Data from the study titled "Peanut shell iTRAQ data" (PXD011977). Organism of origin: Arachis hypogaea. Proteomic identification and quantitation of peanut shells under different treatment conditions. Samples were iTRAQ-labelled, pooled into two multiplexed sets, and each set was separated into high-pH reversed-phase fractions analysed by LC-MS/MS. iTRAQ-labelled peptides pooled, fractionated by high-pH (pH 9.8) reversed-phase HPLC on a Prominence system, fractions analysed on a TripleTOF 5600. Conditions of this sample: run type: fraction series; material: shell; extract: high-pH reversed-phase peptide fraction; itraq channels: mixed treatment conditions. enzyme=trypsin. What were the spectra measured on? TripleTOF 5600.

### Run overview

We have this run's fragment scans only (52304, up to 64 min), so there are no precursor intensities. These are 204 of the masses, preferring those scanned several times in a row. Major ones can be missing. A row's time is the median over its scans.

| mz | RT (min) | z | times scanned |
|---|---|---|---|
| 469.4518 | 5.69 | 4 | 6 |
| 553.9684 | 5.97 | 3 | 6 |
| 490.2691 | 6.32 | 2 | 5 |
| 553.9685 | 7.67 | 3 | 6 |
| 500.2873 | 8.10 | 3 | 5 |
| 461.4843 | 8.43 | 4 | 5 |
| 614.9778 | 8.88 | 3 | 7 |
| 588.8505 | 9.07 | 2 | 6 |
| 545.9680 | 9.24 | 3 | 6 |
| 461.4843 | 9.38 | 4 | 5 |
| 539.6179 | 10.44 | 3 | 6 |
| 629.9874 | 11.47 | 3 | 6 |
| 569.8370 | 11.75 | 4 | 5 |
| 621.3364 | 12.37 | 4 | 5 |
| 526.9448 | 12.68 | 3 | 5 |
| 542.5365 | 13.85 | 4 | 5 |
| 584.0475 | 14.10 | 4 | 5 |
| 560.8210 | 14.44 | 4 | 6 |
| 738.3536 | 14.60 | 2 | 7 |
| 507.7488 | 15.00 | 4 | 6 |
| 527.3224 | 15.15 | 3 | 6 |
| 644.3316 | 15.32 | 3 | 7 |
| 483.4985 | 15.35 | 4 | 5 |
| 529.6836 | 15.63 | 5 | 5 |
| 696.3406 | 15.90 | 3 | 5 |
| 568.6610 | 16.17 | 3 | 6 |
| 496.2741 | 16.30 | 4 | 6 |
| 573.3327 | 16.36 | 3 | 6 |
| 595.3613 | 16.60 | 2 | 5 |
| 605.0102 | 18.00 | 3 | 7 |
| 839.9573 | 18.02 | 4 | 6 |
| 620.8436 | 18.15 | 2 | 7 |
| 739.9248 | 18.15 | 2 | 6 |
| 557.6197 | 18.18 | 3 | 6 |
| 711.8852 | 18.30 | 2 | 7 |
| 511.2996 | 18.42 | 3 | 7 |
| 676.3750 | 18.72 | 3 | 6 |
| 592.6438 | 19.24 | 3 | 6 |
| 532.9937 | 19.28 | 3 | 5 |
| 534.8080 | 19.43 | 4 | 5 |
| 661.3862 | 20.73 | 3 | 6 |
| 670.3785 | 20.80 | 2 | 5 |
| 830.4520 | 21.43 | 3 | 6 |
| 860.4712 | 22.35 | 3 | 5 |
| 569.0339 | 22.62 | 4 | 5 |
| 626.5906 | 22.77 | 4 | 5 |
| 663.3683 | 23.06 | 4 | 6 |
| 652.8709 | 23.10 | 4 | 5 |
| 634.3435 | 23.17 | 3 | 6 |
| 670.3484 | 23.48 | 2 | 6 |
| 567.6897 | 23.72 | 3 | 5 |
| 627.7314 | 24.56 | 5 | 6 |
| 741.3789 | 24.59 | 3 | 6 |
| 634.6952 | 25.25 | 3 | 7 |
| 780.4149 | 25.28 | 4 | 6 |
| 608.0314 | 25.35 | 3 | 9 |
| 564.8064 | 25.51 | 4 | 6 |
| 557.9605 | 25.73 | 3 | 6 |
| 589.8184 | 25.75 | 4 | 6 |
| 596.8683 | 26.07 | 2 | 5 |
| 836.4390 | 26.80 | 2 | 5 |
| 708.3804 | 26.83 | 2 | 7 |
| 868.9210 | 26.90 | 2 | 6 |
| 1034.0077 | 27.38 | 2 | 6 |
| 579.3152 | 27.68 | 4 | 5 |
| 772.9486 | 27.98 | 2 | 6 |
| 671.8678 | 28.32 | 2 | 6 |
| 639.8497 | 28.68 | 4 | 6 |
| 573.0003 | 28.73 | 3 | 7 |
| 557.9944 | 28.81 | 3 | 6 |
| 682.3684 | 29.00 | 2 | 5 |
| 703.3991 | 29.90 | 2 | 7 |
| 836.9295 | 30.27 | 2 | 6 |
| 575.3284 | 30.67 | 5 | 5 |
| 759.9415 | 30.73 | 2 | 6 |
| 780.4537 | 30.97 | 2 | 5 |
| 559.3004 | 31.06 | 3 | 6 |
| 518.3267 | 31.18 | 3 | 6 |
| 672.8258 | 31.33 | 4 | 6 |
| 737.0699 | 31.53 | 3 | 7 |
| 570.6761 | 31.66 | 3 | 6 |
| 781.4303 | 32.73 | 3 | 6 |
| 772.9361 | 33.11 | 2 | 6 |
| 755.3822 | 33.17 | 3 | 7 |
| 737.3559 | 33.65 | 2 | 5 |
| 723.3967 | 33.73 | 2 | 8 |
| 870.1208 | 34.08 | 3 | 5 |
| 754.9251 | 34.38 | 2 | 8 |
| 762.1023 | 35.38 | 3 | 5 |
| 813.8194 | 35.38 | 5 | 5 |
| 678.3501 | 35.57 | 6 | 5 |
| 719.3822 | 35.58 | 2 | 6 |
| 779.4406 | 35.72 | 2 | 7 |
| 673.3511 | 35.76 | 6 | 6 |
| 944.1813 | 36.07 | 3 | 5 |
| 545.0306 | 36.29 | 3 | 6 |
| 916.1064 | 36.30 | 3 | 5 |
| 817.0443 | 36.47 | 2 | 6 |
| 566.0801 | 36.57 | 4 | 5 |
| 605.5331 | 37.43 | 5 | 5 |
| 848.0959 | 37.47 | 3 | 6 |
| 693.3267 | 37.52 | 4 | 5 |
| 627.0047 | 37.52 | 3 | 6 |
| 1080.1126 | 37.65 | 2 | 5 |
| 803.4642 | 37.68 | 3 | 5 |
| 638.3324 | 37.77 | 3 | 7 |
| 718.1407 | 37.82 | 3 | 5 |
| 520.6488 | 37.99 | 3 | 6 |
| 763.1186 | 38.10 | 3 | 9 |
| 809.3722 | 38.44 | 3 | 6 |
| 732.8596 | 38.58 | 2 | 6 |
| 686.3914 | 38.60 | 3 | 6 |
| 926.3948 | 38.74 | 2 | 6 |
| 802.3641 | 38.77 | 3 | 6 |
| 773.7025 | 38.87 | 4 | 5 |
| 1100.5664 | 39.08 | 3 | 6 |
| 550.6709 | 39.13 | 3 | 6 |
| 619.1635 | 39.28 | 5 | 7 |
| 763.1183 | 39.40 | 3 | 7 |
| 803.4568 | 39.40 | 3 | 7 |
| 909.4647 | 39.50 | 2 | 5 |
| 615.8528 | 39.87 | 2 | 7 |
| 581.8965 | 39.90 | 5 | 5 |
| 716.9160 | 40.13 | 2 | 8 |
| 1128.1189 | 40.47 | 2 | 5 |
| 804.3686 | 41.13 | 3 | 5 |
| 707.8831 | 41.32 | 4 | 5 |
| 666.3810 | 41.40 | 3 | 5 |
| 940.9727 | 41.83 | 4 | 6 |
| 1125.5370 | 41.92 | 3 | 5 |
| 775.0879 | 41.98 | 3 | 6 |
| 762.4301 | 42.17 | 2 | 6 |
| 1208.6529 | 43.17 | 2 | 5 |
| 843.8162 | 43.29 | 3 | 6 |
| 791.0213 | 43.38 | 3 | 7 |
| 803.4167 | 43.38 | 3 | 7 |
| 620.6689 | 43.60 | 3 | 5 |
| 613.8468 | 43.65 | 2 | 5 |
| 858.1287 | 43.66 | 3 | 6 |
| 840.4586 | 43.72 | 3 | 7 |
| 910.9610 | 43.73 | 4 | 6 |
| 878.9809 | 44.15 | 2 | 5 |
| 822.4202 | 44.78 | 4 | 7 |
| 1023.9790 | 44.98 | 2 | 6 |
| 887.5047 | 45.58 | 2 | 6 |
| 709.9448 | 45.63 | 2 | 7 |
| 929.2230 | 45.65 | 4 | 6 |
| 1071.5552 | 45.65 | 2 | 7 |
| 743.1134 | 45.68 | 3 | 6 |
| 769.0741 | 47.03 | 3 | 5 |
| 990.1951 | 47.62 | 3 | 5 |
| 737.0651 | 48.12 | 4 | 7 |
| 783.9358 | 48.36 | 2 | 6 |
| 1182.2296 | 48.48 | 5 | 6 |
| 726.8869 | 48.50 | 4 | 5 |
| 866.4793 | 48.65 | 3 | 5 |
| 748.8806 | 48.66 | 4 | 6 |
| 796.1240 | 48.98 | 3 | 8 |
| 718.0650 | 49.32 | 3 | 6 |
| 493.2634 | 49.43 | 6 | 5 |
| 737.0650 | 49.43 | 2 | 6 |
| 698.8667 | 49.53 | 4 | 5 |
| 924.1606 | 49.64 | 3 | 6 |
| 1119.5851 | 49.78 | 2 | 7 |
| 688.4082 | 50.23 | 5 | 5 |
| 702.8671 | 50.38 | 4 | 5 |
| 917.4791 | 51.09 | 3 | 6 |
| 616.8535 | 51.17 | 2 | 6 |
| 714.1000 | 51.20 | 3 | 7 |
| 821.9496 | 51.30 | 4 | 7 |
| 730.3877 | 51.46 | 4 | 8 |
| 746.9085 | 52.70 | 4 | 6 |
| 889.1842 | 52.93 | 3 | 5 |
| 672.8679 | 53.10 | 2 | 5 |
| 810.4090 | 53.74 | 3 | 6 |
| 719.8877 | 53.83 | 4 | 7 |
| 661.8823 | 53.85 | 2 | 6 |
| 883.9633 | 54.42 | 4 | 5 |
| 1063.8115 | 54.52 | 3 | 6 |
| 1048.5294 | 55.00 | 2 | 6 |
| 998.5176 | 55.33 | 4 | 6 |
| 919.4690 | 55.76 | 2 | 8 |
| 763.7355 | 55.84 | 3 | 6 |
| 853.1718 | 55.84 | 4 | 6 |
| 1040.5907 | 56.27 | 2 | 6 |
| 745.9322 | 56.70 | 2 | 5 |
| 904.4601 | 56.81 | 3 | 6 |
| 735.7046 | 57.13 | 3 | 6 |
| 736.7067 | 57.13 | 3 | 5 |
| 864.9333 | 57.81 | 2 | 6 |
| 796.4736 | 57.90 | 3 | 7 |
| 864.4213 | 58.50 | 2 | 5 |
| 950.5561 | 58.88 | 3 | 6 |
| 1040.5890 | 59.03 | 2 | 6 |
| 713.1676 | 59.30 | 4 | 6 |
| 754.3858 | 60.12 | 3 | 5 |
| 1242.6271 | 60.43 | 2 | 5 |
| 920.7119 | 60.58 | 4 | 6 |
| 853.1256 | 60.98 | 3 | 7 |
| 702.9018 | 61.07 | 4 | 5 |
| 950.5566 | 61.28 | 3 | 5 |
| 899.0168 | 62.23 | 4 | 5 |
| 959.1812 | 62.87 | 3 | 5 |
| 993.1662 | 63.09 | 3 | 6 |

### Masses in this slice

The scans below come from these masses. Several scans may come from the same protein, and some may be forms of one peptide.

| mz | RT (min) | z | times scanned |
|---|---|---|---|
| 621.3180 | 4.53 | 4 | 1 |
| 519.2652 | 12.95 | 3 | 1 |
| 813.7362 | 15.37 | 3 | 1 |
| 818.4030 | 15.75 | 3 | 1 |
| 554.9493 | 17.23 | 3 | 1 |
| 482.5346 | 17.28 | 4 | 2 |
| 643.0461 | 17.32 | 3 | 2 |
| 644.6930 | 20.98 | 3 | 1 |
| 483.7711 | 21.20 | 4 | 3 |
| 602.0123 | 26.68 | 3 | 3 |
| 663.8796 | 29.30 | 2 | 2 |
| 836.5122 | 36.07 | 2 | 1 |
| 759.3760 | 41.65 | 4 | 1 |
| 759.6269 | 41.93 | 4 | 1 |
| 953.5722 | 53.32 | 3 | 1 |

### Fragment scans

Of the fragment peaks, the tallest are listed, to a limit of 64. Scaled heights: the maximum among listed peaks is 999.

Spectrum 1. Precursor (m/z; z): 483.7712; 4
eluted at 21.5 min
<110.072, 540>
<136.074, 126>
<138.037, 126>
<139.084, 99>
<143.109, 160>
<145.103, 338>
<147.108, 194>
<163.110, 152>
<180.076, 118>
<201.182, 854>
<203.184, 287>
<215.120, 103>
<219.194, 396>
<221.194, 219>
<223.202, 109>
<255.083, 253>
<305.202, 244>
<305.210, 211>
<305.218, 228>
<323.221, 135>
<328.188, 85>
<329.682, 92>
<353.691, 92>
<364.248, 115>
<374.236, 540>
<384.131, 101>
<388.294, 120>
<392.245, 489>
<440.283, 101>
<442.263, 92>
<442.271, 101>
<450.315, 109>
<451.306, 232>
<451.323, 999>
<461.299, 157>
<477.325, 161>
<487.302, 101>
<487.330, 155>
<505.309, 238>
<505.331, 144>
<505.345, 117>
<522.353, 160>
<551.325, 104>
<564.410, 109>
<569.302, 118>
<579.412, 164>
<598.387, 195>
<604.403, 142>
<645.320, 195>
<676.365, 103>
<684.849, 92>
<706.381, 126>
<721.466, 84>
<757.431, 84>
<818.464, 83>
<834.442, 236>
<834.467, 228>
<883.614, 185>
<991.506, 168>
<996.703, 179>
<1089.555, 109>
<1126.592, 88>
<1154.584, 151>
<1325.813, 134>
First choice: (itraq8)-TYHIGDYVDIK(itraq8)
Probability correct: 0.99
From: 60S ribosomal protein (Ahy_B06g080446, A0A444YI37)
Fragment ions:
m/z 110.07: imm. H
m/z 136.07: imm. Y
m/z 353.69: b3++
m/z 451.32: y1+
m/z 551.33: b2-H2O+
m/z 564.41: y2+
m/z 684.85: b9++
m/z 706.38: b3+
m/z 991.51: b6+
m/z 1126.59: a7+
m/z 1154.58: b7+

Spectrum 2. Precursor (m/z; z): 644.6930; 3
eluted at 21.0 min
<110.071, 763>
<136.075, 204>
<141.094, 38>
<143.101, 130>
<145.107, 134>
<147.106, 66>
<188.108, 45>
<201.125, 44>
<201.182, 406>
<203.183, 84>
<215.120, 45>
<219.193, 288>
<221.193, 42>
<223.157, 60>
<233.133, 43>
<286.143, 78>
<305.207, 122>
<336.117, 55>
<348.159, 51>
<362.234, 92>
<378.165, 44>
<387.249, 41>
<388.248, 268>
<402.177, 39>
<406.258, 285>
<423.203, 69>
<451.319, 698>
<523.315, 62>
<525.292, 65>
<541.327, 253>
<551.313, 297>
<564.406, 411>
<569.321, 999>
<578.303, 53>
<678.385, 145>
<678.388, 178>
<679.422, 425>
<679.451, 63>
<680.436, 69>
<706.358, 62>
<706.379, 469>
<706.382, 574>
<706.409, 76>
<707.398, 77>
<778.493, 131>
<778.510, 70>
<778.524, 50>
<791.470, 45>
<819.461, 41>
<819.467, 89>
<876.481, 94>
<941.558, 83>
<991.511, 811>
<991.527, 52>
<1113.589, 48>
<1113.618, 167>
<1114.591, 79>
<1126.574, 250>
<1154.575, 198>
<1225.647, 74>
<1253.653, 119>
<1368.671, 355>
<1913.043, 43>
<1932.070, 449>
The same neutral mass as scan 1, in a different charge state. The peaks in common include scan 1's b3+, b6+, b7+, y1+ and y2+.
First choice: (itraq8)-TYHIGDYVDIK(itraq8)
Probability correct: 0.99
From: 60S ribosomal protein (Ahy_B06g080446, A0A444YI37)
Fragment ions:
m/z 110.07: imm. H
m/z 136.08: imm. Y
m/z 336.12: internal GDY
m/z 378.17: internal DYV
m/z 406.26: b1+
m/z 451.32: y1+
m/z 541.33: a2+
m/z 551.31: b2-H2O+
m/z 564.41: y2+
m/z 569.32: b2+
m/z 678.39: a3+
m/z 679.42: y3+
m/z 706.38: b3+
m/z 778.49: y4+
m/z 791.47: a4+
m/z 819.47: b4+
m/z 876.48: b5+
m/z 941.56: y5+
m/z 991.51: b6+
m/z 1113.62: y7+
m/z 1126.57: a7+
m/z 1154.58: b7+
m/z 1225.65: a8+
m/z 1253.65: b8+
m/z 1368.67: b9+
m/z 1932.07: p+

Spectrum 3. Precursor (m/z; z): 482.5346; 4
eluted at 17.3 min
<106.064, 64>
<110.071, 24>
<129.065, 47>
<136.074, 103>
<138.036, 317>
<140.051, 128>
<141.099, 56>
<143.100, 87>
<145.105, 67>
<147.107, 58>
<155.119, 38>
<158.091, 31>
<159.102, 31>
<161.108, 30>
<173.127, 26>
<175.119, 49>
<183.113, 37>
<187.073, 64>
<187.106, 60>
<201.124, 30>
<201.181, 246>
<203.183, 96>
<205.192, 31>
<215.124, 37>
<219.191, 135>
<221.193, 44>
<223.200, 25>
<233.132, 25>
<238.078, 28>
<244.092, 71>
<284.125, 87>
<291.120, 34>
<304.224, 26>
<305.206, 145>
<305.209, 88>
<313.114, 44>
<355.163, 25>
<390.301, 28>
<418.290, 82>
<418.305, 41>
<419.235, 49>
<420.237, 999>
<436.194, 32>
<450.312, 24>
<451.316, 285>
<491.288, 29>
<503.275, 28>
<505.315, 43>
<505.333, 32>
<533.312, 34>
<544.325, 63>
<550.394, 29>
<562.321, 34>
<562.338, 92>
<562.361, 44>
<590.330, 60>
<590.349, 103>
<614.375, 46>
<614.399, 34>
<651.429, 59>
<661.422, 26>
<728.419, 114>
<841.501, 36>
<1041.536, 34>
First choice: (itraq8)-ISGVSGEGSVVTVK(itraq8)
Probability correct: 0.90
From: Translation elongation factor EF1B beta/delta subunit guanine nucleotide exchange domain-containing protein (Ahy_B09g095099, A0A444XCY9)
Fragment ions:
m/z 390.30: a1+
m/z 418.29: b1+
m/z 451.32: y1+
m/z 505.33: b2+
m/z 550.39: y2+
m/z 562.36: b3+
m/z 590.35: y9++
m/z 651.43: y3+
m/z 661.42: b4+

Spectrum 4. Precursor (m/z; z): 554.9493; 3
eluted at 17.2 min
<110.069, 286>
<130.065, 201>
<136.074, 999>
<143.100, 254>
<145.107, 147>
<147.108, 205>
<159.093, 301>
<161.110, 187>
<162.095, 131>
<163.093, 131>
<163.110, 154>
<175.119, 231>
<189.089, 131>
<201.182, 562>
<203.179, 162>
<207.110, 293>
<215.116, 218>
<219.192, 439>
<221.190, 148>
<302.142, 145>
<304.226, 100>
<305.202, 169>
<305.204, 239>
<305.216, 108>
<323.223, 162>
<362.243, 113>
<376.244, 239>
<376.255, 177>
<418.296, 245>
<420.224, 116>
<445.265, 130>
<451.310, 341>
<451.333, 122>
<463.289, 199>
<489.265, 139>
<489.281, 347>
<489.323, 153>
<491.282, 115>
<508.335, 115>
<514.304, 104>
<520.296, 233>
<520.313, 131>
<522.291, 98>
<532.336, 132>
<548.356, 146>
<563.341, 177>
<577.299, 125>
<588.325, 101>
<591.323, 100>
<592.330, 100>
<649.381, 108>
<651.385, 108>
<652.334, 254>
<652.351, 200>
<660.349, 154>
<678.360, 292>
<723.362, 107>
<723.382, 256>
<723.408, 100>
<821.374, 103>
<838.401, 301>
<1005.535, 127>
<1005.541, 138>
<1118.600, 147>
First choice: (itraq8)-ASGASFN(deam)AYGLSGR
Probability correct: 0.98
From: Protein EXORDIUM-like (Ahy_B03g062233, A0A444ZTG2)
Fragment ions:
m/z 136.07: imm. Y
m/z 175.12: y1+
m/z 215.12: y2-NH3+
m/z 302.14: y3-NH3+
m/z 376.26: b1+
m/z 445.27: b2-H2O+
m/z 463.29: b2+
m/z 489.28: y5+
m/z 520.30: b3+
m/z 652.33: y6+
m/z 660.35: b5-H2O+
m/z 678.36: b5+
m/z 723.38: y7+
m/z 821.37: y8-NH3+
m/z 838.40: y8+

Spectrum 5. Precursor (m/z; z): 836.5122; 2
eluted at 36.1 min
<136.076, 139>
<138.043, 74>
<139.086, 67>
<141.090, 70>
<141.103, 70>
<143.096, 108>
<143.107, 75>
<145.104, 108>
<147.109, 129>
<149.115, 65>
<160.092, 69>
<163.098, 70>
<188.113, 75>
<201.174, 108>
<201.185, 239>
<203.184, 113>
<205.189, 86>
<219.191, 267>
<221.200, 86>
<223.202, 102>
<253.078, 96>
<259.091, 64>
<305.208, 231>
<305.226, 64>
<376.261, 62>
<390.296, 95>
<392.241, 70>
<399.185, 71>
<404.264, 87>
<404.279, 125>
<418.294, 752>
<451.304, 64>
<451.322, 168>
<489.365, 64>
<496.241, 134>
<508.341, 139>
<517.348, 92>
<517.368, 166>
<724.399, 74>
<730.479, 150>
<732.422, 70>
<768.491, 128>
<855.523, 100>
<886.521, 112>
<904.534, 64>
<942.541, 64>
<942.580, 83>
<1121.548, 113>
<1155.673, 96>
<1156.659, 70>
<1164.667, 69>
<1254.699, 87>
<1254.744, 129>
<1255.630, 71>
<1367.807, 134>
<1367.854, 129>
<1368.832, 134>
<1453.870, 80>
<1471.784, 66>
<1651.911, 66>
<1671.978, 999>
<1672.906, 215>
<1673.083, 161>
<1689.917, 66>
First choice: (itraq8)-LVVGGTGYLGK(itraq8)
Probability correct: 0.50
Alternatives: (itraq8)-LVVGGTGYIGK(itraq8) - 0.50
From: NmrA-like domain-containing protein (Ahy_Scaffold1g107357, A0A444WVF7)
Fragment ions for the leading candidate:
m/z 136.08: imm. Y
m/z 418.29: b1+
m/z 451.32: y1+
m/z 489.37: a2+
m/z 508.34: y2+
m/z 517.37: b2+
m/z 730.48: b5+
m/z 1155.67: y9+
m/z 1254.74: y10+

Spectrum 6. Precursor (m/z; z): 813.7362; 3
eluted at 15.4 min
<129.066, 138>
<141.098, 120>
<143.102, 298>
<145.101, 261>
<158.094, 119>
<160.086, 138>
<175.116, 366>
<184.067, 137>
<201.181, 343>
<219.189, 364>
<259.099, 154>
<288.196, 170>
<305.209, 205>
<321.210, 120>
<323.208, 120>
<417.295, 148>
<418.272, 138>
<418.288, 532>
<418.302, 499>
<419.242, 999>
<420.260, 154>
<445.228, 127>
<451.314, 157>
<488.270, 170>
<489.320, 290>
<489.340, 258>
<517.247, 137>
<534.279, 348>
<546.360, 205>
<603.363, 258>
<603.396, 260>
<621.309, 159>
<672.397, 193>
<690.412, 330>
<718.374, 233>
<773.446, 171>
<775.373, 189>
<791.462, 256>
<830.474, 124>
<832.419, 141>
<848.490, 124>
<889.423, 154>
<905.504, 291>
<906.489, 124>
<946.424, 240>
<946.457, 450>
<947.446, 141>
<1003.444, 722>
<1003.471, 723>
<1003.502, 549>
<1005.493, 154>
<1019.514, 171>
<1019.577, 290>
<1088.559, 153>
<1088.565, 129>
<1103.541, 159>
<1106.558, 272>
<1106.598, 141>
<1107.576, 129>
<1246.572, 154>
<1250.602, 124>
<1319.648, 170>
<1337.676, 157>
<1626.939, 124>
First choice: (itraq8)-LAGGSTGGNSSGSVGGGGGPSN(deam)MLR
Probability correct: 0.98
From: MLO-like protein (MLO, A0A444Y7V0)
Fragment ions:
m/z 129.07: internal AG
m/z 158.09: y1-NH3+
m/z 175.12: y1+
m/z 418.30: b1+
m/z 419.24: y3+
m/z 489.34: b2+
m/z 517.25: y4-NH3+
m/z 534.28: y4+
m/z 546.36: b3+
m/z 621.31: y5+
m/z 672.40: b5-H2O+
m/z 690.41: b5+
m/z 718.37: y6+
m/z 773.45: b6-H2O+
m/z 775.37: y7+
m/z 791.46: b6+
m/z 830.47: b7-H2O+
m/z 832.42: y8+
m/z 848.49: b7+
m/z 889.42: y9+
m/z 905.50: b8+
m/z 946.46: y10+
m/z 947.45: y22++
m/z 1003.47: y11+
m/z 1088.57: b10-H2O+
m/z 1106.56: b10+
m/z 1246.57: y14+
m/z 1319.65: b13-H2O+
m/z 1337.68: b13+

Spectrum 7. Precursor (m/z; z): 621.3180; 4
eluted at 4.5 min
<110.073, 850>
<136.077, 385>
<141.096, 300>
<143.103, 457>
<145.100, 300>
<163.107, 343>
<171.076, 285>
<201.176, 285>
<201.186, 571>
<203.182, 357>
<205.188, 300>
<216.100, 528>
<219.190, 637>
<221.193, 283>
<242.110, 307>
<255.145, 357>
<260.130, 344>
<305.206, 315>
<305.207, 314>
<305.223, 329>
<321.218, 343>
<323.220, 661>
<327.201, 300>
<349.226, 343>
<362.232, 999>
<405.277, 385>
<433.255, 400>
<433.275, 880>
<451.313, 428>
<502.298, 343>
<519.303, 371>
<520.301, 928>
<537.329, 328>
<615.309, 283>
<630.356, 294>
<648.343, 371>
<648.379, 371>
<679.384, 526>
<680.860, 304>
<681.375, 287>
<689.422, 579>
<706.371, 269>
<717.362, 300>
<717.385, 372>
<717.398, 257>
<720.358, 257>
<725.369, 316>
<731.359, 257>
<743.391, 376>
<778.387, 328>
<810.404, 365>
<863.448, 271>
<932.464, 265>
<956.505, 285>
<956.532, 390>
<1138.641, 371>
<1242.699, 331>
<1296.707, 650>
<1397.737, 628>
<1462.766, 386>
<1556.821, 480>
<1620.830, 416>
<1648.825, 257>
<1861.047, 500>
First choice: (itraq8)-GASQSQSATSATTTRPGVM(ox)APR
Probability correct: 0.90
From: MLO-like protein (MLO, A0A444Y7V0)
Fragment ions:
m/z 255.15: y2-NH3+
m/z 362.23: b1+
m/z 405.28: a2+
m/z 433.28: b2+
m/z 502.30: b3-H2O+
m/z 520.30: b3+
m/z 630.36: b4-H2O+
m/z 679.38: y7-CH4SO+
m/z 680.86: y13++
m/z 717.39: b5-H2O+
m/z 743.39: y7+
m/z 810.40: y16++
m/z 863.45: b6+
m/z 932.46: b7-H2O+
m/z 1397.74: y14-CH4SO+

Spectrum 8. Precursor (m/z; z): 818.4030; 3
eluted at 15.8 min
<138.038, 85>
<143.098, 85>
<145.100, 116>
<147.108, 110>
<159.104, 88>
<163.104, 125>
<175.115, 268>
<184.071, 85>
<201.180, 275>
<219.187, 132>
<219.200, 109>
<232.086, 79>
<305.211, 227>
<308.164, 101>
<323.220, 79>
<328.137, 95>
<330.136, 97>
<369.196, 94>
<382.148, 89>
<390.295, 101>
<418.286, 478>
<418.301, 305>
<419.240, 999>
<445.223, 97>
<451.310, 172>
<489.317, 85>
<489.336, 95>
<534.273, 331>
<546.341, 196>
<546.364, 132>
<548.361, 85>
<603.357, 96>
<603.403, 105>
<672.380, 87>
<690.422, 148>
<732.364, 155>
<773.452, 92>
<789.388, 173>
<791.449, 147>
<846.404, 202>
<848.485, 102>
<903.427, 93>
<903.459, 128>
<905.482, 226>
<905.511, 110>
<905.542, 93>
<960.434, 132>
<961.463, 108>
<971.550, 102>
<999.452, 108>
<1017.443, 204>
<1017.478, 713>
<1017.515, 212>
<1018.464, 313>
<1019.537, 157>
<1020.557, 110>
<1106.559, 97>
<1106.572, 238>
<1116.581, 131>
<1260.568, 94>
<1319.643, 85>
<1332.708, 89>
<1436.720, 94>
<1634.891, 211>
First choice: (itraq8)-LAGGSTGGNSSGSVGGGGGPTN(deam)MLR
Probability correct: 0.99
From: a variant or close relative of MLO-like protein (MLO, A0A444Y7V0)
Fragment ions:
m/z 305.21: tag ion
m/z 390.30: a1+
m/z 418.30: b1+
m/z 419.24: y3+
m/z 489.34: b2+
m/z 534.27: y4+
m/z 546.36: b3+
m/z 690.42: b5+
m/z 732.36: y6+
m/z 773.45: b6-H2O+
m/z 789.39: y7+
m/z 791.45: b6+
m/z 846.40: y8+
m/z 848.49: b7+
m/z 903.43: y9+
m/z 905.51: b8+
m/z 999.45: y11-H2O+
m/z 1017.48: y11+
m/z 1018.46: y24++
m/z 1019.54: b9+
m/z 1106.57: b10+
m/z 1319.64: b13-H2O+
m/z 1436.72: b14+

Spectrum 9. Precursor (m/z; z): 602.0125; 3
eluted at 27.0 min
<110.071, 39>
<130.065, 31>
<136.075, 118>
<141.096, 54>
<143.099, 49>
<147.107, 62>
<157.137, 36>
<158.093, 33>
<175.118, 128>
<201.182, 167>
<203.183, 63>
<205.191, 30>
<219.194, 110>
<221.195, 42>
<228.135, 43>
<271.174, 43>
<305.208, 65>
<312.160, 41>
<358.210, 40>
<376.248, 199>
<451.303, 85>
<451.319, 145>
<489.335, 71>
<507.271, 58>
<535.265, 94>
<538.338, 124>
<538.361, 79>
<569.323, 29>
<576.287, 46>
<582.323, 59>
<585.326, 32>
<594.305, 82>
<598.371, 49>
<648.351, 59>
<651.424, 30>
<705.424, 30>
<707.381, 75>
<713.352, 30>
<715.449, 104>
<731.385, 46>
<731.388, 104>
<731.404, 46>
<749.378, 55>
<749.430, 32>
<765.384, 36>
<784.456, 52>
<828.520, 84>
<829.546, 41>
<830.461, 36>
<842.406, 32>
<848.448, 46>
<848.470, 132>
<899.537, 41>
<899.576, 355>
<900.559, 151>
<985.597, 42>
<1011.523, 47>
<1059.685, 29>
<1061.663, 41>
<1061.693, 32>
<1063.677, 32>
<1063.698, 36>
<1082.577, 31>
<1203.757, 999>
First choice: (itraq8)-DDLTVYAALSK(itraq8)
Probability correct: 0.99
From: Translation elongation factor EF1B beta/delta subunit guanine nucleotide exchange domain-containing protein (Ahy_B09g095099, A0A444XCY9)
Fragment ions:
m/z 136.08: imm. Y
m/z 451.32: y1+
m/z 507.27: a2+
m/z 535.27: b2+
m/z 648.35: b3+
m/z 651.42: y3+
m/z 731.39: b4-H2O+
m/z 830.46: b5-H2O+
m/z 848.47: b5+
m/z 1011.52: b6+
m/z 1082.58: b7+

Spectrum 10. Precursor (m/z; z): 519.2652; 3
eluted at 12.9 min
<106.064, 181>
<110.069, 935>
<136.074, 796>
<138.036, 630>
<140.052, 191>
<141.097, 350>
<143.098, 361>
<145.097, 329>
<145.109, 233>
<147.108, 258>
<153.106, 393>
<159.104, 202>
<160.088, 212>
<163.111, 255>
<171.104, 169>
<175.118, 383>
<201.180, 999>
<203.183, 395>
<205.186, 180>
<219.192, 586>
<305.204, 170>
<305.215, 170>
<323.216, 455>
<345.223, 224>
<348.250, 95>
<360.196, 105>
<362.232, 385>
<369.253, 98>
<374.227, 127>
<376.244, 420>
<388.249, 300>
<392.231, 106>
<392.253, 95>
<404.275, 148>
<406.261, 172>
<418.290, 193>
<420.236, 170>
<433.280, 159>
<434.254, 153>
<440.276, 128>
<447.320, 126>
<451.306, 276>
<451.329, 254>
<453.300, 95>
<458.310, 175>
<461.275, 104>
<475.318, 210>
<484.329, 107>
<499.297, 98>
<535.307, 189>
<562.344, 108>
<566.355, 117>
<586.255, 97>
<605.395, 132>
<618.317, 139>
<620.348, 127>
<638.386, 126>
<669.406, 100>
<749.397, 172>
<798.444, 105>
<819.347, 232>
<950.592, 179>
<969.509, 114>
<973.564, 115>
First choice: (itraq8)-AVYVDEDDVAR
Probability correct: 0.99
From: NmrA-like domain-containing protein (Ahy_Scaffold1g107357, A0A444WVF7)
Fragment ions:
m/z 136.07: imm. Y
m/z 175.12: y1+
m/z 345.22: y3+
m/z 348.25: a1+
m/z 376.24: b1+
m/z 447.32: a2+
m/z 475.32: b2+
m/z 638.39: b3+
m/z 819.35: y7+

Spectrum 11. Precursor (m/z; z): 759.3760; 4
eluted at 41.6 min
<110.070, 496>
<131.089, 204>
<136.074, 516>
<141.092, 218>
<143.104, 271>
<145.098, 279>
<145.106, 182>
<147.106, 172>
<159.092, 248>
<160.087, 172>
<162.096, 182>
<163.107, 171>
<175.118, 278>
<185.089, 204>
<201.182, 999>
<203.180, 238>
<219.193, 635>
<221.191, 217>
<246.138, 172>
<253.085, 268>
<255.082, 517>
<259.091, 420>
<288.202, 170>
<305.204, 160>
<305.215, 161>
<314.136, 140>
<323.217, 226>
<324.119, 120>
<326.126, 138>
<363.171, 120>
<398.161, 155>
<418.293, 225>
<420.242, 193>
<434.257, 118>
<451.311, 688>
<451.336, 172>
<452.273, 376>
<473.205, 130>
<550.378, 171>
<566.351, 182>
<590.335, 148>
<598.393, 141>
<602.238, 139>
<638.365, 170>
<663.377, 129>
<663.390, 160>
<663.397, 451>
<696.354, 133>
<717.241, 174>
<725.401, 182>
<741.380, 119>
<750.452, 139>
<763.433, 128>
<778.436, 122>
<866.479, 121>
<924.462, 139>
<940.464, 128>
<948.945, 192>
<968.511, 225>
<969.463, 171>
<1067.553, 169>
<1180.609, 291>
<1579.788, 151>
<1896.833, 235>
First choice: (itraq8)-FWSENVIHSDFDDLTSSSPDK(itraq8)
Probability correct: 0.90
From: DUF7906 domain-containing protein (Ahy_A05g023431, A0A445D3H3)
Fragment ions:
m/z 110.07: imm. H
m/z 159.09: imm. W
m/z 305.22: tag ion
m/z 451.31: y1+
m/z 452.27: b1+
m/z 566.35: y2+
m/z 638.37: b2+
m/z 663.40: y3+
m/z 725.40: b3+
m/z 948.95: b13++
m/z 1067.55: b6+
m/z 1180.61: b7+
m/z 1896.83: b13+

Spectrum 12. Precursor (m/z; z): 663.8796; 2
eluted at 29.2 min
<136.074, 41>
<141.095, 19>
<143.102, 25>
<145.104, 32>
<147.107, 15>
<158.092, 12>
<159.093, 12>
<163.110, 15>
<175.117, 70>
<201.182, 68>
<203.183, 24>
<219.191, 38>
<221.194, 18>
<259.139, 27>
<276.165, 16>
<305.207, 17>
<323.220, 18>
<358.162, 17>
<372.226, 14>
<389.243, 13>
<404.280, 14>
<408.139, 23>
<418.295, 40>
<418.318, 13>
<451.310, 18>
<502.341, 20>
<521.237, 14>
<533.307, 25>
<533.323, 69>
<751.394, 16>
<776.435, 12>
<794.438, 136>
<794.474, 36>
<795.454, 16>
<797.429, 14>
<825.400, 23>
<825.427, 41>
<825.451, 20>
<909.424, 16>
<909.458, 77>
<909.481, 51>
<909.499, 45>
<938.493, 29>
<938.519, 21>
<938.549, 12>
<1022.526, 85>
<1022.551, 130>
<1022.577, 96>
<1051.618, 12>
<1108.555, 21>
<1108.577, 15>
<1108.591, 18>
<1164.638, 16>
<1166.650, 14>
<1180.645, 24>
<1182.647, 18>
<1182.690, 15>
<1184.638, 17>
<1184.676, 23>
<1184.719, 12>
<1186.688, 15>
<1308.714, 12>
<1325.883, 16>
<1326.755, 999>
First choice: (itraq8)-LDEYLLTR
Probability correct: 0.99
From: Translation elongation factor EF1B beta/delta subunit guanine nucleotide exchange domain-containing protein (Ahy_B09g095099, A0A444XCY9)
Fragment ions:
m/z 136.07: imm. Y
m/z 158.09: y1-NH3+
m/z 175.12: y1+
m/z 259.14: y2-NH3+
m/z 276.17: y2+
m/z 372.23: y3-NH3+
m/z 389.24: y3+
m/z 408.14: internal DEY
m/z 418.30: b1+
m/z 502.34: y4+
m/z 533.32: b2+
m/z 776.44: y6-H2O+
m/z 794.44: y6+
m/z 797.43: a4+
m/z 825.43: b4+
m/z 909.46: y7+
m/z 938.52: b5+
m/z 1051.62: b6+
m/z 1326.76: p+

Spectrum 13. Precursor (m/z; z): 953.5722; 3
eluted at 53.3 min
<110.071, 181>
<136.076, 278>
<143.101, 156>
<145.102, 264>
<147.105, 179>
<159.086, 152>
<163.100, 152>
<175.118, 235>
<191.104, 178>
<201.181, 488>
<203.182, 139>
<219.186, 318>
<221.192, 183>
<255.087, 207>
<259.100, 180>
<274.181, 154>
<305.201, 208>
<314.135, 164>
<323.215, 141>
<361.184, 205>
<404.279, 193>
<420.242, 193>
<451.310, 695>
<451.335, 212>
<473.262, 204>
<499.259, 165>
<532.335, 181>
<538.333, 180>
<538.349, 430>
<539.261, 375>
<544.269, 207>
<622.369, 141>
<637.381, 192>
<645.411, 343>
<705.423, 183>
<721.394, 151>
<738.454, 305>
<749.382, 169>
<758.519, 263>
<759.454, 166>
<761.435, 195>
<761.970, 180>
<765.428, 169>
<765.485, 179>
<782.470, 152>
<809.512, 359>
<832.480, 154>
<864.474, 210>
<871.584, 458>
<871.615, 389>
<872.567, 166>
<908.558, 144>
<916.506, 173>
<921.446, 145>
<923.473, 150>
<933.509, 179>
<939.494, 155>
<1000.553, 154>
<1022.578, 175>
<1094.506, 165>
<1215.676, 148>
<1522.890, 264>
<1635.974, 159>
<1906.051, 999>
First choice: (itraq8)-INILLPGQQQLLVSEVATVSK(itraq8)
Probability correct: 0.90
From: Fibronectin type III-like domain-containing protein (Ahy_B03g062198, A0A444ZTH0)
Fragment ions:
m/z 451.31: y1+
m/z 532.34: b2+
m/z 538.35: y2+
m/z 645.41: b3+
m/z 738.45: y4+
m/z 758.52: b4+
m/z 809.51: y5+
m/z 871.58: b5+
m/z 908.56: y6+
m/z 1522.89: b11+
m/z 1635.97: b12+

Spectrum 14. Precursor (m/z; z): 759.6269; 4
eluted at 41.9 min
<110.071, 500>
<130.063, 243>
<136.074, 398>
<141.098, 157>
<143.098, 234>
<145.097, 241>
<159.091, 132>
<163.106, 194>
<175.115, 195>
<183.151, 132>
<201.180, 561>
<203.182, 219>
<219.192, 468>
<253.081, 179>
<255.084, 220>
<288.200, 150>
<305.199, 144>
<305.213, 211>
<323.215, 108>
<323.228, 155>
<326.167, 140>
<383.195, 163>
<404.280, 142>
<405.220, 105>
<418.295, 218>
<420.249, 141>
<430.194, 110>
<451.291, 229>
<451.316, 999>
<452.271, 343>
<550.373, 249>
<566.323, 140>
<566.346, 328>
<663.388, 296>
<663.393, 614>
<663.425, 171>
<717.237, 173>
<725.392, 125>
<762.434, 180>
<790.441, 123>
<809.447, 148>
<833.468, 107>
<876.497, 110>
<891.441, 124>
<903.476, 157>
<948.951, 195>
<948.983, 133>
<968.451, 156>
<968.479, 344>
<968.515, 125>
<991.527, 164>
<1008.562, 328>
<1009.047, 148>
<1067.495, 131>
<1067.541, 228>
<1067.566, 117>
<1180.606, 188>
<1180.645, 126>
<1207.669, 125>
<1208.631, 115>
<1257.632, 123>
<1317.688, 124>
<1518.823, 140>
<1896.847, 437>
First choice: (itraq8)-FWSENVIHSDFDDLTSSSPDK(itraq8) with an M+1 precursor
Probability correct: 0.99
From: DUF7906 domain-containing protein (Ahy_A05g023431, A0A445D3H3)
Fragment ions:
m/z 110.07: imm. H
m/z 159.09: imm. W
m/z 305.21: tag ion
m/z 430.19: internal SENV
m/z 451.32: y1+
m/z 566.35: y2+
m/z 663.39: y3+
m/z 725.39: b3+
m/z 891.44: b12++
m/z 948.95: b13++
m/z 968.48: b5+
m/z 1067.54: b6+
m/z 1180.65: b7+
m/z 1317.69: b8+
m/z 1896.85: b13+

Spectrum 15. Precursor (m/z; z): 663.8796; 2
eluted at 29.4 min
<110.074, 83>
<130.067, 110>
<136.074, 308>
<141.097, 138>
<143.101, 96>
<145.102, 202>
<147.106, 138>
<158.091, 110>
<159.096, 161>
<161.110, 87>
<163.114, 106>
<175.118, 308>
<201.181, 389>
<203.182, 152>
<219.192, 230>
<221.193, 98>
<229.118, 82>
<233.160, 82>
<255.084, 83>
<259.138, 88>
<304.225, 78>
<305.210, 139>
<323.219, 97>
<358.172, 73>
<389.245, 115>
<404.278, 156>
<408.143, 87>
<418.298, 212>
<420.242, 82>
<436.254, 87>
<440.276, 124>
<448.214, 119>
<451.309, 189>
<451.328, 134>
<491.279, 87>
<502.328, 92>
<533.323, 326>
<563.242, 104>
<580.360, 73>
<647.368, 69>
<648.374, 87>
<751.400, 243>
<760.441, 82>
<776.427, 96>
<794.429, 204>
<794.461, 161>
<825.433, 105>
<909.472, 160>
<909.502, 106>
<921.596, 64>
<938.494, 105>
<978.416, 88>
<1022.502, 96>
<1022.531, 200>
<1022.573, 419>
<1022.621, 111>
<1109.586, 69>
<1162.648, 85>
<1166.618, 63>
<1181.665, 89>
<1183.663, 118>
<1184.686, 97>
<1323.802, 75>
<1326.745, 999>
Same precursor as scan 12 and at about the same time. The peaks in common include scan 12's b1+, b2+, b4+, y1+, y3+, y4+, y6+ and y7+.
First choice: (itraq8)-LDEYLLTR
Probability correct: 0.98
From: Translation elongation factor EF1B beta/delta subunit guanine nucleotide exchange domain-containing protein (Ahy_B09g095099, A0A444XCY9)
Fragment ions:
m/z 136.07: imm. Y
m/z 158.09: y1-NH3+
m/z 175.12: y1+
m/z 259.14: y2-NH3+
m/z 305.21: tag ion
m/z 389.25: y3+
m/z 418.30: b1+
m/z 502.33: y4+
m/z 533.32: b2+
m/z 648.37: y5-NH3+
m/z 776.43: y6-H2O+
m/z 794.43: y6+
m/z 825.43: b4+
m/z 909.47: y7+

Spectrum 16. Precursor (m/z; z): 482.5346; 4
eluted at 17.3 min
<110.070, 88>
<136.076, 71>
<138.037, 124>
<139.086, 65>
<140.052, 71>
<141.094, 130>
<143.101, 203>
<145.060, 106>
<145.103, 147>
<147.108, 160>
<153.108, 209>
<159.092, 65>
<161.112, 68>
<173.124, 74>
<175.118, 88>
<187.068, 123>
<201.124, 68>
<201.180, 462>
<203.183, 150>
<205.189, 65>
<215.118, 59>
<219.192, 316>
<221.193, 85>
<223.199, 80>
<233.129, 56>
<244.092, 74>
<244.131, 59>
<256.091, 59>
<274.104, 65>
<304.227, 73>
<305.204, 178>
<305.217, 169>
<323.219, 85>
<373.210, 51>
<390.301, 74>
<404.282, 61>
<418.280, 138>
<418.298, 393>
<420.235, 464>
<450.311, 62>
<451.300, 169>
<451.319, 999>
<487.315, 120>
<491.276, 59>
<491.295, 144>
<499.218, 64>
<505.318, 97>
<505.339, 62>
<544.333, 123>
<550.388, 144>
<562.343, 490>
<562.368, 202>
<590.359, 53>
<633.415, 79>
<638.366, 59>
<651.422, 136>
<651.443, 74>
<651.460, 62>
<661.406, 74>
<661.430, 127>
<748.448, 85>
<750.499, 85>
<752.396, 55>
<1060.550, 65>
Same precursor as scan 3 and at about the same time. Shared peaks include scan 3's b1+, b4+, y1+, y2+, y3+ and y9++.
First choice: (itraq8)-ISGVSGEGSVVTVK(itraq8)
Probability correct: 0.99
From: Translation elongation factor EF1B beta/delta subunit guanine nucleotide exchange domain-containing protein (Ahy_B09g095099, A0A444XCY9)
Fragment ions:
m/z 244.09: internal GEG
m/z 244.13: internal SGV
m/z 274.10: internal SGE
m/z 390.30: a1+
m/z 418.30: b1+
m/z 451.32: y1+
m/z 487.32: b2-H2O+
m/z 544.33: b3-H2O+
m/z 550.39: y2+
m/z 562.34: b3+
m/z 590.36: y9++
m/z 633.42: y3-H2O+
m/z 651.44: y3+
m/z 661.43: b4+
m/z 748.45: b5+
m/z 750.50: y4+
m/z 1060.55: b9-H2O+

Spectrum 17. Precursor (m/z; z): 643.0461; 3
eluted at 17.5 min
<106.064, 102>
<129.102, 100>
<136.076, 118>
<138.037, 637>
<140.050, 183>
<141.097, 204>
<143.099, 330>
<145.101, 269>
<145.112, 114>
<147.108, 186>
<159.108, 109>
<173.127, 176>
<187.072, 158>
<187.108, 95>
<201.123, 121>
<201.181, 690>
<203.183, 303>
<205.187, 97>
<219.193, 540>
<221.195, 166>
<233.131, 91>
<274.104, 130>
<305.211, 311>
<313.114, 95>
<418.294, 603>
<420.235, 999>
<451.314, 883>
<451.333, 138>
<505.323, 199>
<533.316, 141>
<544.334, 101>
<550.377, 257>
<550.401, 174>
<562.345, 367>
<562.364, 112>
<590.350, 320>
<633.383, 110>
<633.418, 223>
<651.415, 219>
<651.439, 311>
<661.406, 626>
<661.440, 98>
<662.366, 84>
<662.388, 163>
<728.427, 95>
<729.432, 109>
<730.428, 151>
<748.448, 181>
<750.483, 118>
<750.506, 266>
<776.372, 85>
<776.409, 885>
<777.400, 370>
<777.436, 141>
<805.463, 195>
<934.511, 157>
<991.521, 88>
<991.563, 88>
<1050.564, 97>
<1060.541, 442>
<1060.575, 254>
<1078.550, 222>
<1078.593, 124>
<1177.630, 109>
Same neutral mass as scan 3, at another charge and at about the same time. The peaks in common include scan 3's b1+, b2+, b4+, y1+, y3+ and y9++.
First choice: (itraq8)-ISGVSGEGSVVTVK(itraq8)
Probability correct: 0.99
From: Translation elongation factor EF1B beta/delta subunit guanine nucleotide exchange domain-containing protein (Ahy_B09g095099, A0A444XCY9)
Fragment ions:
m/z 305.21: tag ion
m/z 418.29: b1+
m/z 451.31: y1+
m/z 505.32: b2+
m/z 544.33: b3-H2O+
m/z 550.38: y2+
m/z 562.35: b3+
m/z 590.35: y9++
m/z 633.42: y3-H2O+
m/z 651.44: y3+
m/z 661.41: b4+
m/z 730.43: b5-H2O+
m/z 748.45: b5+
m/z 750.51: y4+
m/z 805.46: b6+
m/z 934.51: b7+
m/z 991.52: b8+
m/z 1050.56: a9+
m/z 1060.54: b9-H2O+
m/z 1078.55: b9+
m/z 1177.63: b10+

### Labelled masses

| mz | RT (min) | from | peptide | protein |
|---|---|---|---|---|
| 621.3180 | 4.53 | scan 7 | (itraq8)-GASQSQSATSATTTRPGVM(ox)APR | MLO |
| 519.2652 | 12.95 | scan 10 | (itraq8)-AVYVDEDDVAR | NmrA-like domain-containing protein (A0A444WVF7) |
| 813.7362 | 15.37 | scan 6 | (itraq8)-LAGGSTGGNSSGSVGGGGGPSN(deam)MLR | MLO |
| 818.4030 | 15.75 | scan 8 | (itraq8)-LAGGSTGGNSSGSVGGGGGPTN(deam)MLR | a variant or close relative of MLO |
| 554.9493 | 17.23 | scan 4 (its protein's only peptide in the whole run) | (itraq8)-ASGASFN(deam)AYGLSGR | Protein EXORDIUM-like (A0A444ZTG2) (rests on one peptide) |
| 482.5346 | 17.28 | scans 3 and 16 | (itraq8)-ISGVSGEGSVVTVK(itraq8) | Translation elongation factor EF1B beta/delta subunit guanine nucleotide exchange domain-containing protein (A0A444XCY9) |
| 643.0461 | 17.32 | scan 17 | (itraq8)-ISGVSGEGSVVTVK(itraq8) | Translation elongation factor EF1B beta/delta subunit guanine nucleotide exchange domain-containing protein (A0A444XCY9) |
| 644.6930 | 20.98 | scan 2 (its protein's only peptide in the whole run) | (itraq8)-TYHIGDYVDIK(itraq8) | 60S ribosomal protein (A0A444YI37) (rests on one peptide) |
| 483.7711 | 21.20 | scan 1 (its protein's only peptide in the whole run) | (itraq8)-TYHIGDYVDIK(itraq8) | 60S ribosomal protein (A0A444YI37) (rests on one peptide) |
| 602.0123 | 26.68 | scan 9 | (itraq8)-DDLTVYAALSK(itraq8) | Translation elongation factor EF1B beta/delta subunit guanine nucleotide exchange domain-containing protein (A0A444XCY9) |
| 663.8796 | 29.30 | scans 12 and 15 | (itraq8)-LDEYLLTR | Translation elongation factor EF1B beta/delta subunit guanine nucleotide exchange domain-containing protein (A0A444XCY9) |
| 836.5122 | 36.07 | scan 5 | (itraq8)-LVVGGTGYLGK(itraq8) (I or L uncertain) | NmrA-like domain-containing protein (A0A444WVF7) |
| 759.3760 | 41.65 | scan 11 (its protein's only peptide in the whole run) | (itraq8)-FWSENVIHSDFDDLTSSSPDK(itraq8) | DUF7906 domain-containing protein (A0A445D3H3) (rests on one peptide) |
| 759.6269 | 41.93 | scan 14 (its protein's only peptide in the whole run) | (itraq8)-FWSENVIHSDFDDLTSSSPDK(itraq8) with an M+1 precursor | DUF7906 domain-containing protein (A0A445D3H3) (rests on one peptide) |
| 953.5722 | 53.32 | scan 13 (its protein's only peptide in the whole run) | (itraq8)-INILLPGQQQLLVSEVATVSK(itraq8) | Fibronectin type III-like domain-containing protein (A0A444ZTH0) (rests on one peptide) |

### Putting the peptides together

- Scans 3, 9, 12, 15, 16 and 17: 3 peptides of Translation elongation factor EF1B beta/delta subunit guanine nucleotide exchange domain-containing protein (Ahy_B09g095099, A0A444XCY9). These scans cover residues 23-30, 41-51 and 73-86 of its 235 residues.
- Scans 5 and 10: 2 peptides of NmrA-like domain-containing protein (Ahy_Scaffold1g107357, A0A444WVF7). These scans cover residues 37-47 and 221-231 of its 622 residues.
- Scans 6, 7 and 8: 3 peptides of MLO-like protein (MLO, A0A444Y7V0) or of its close relatives.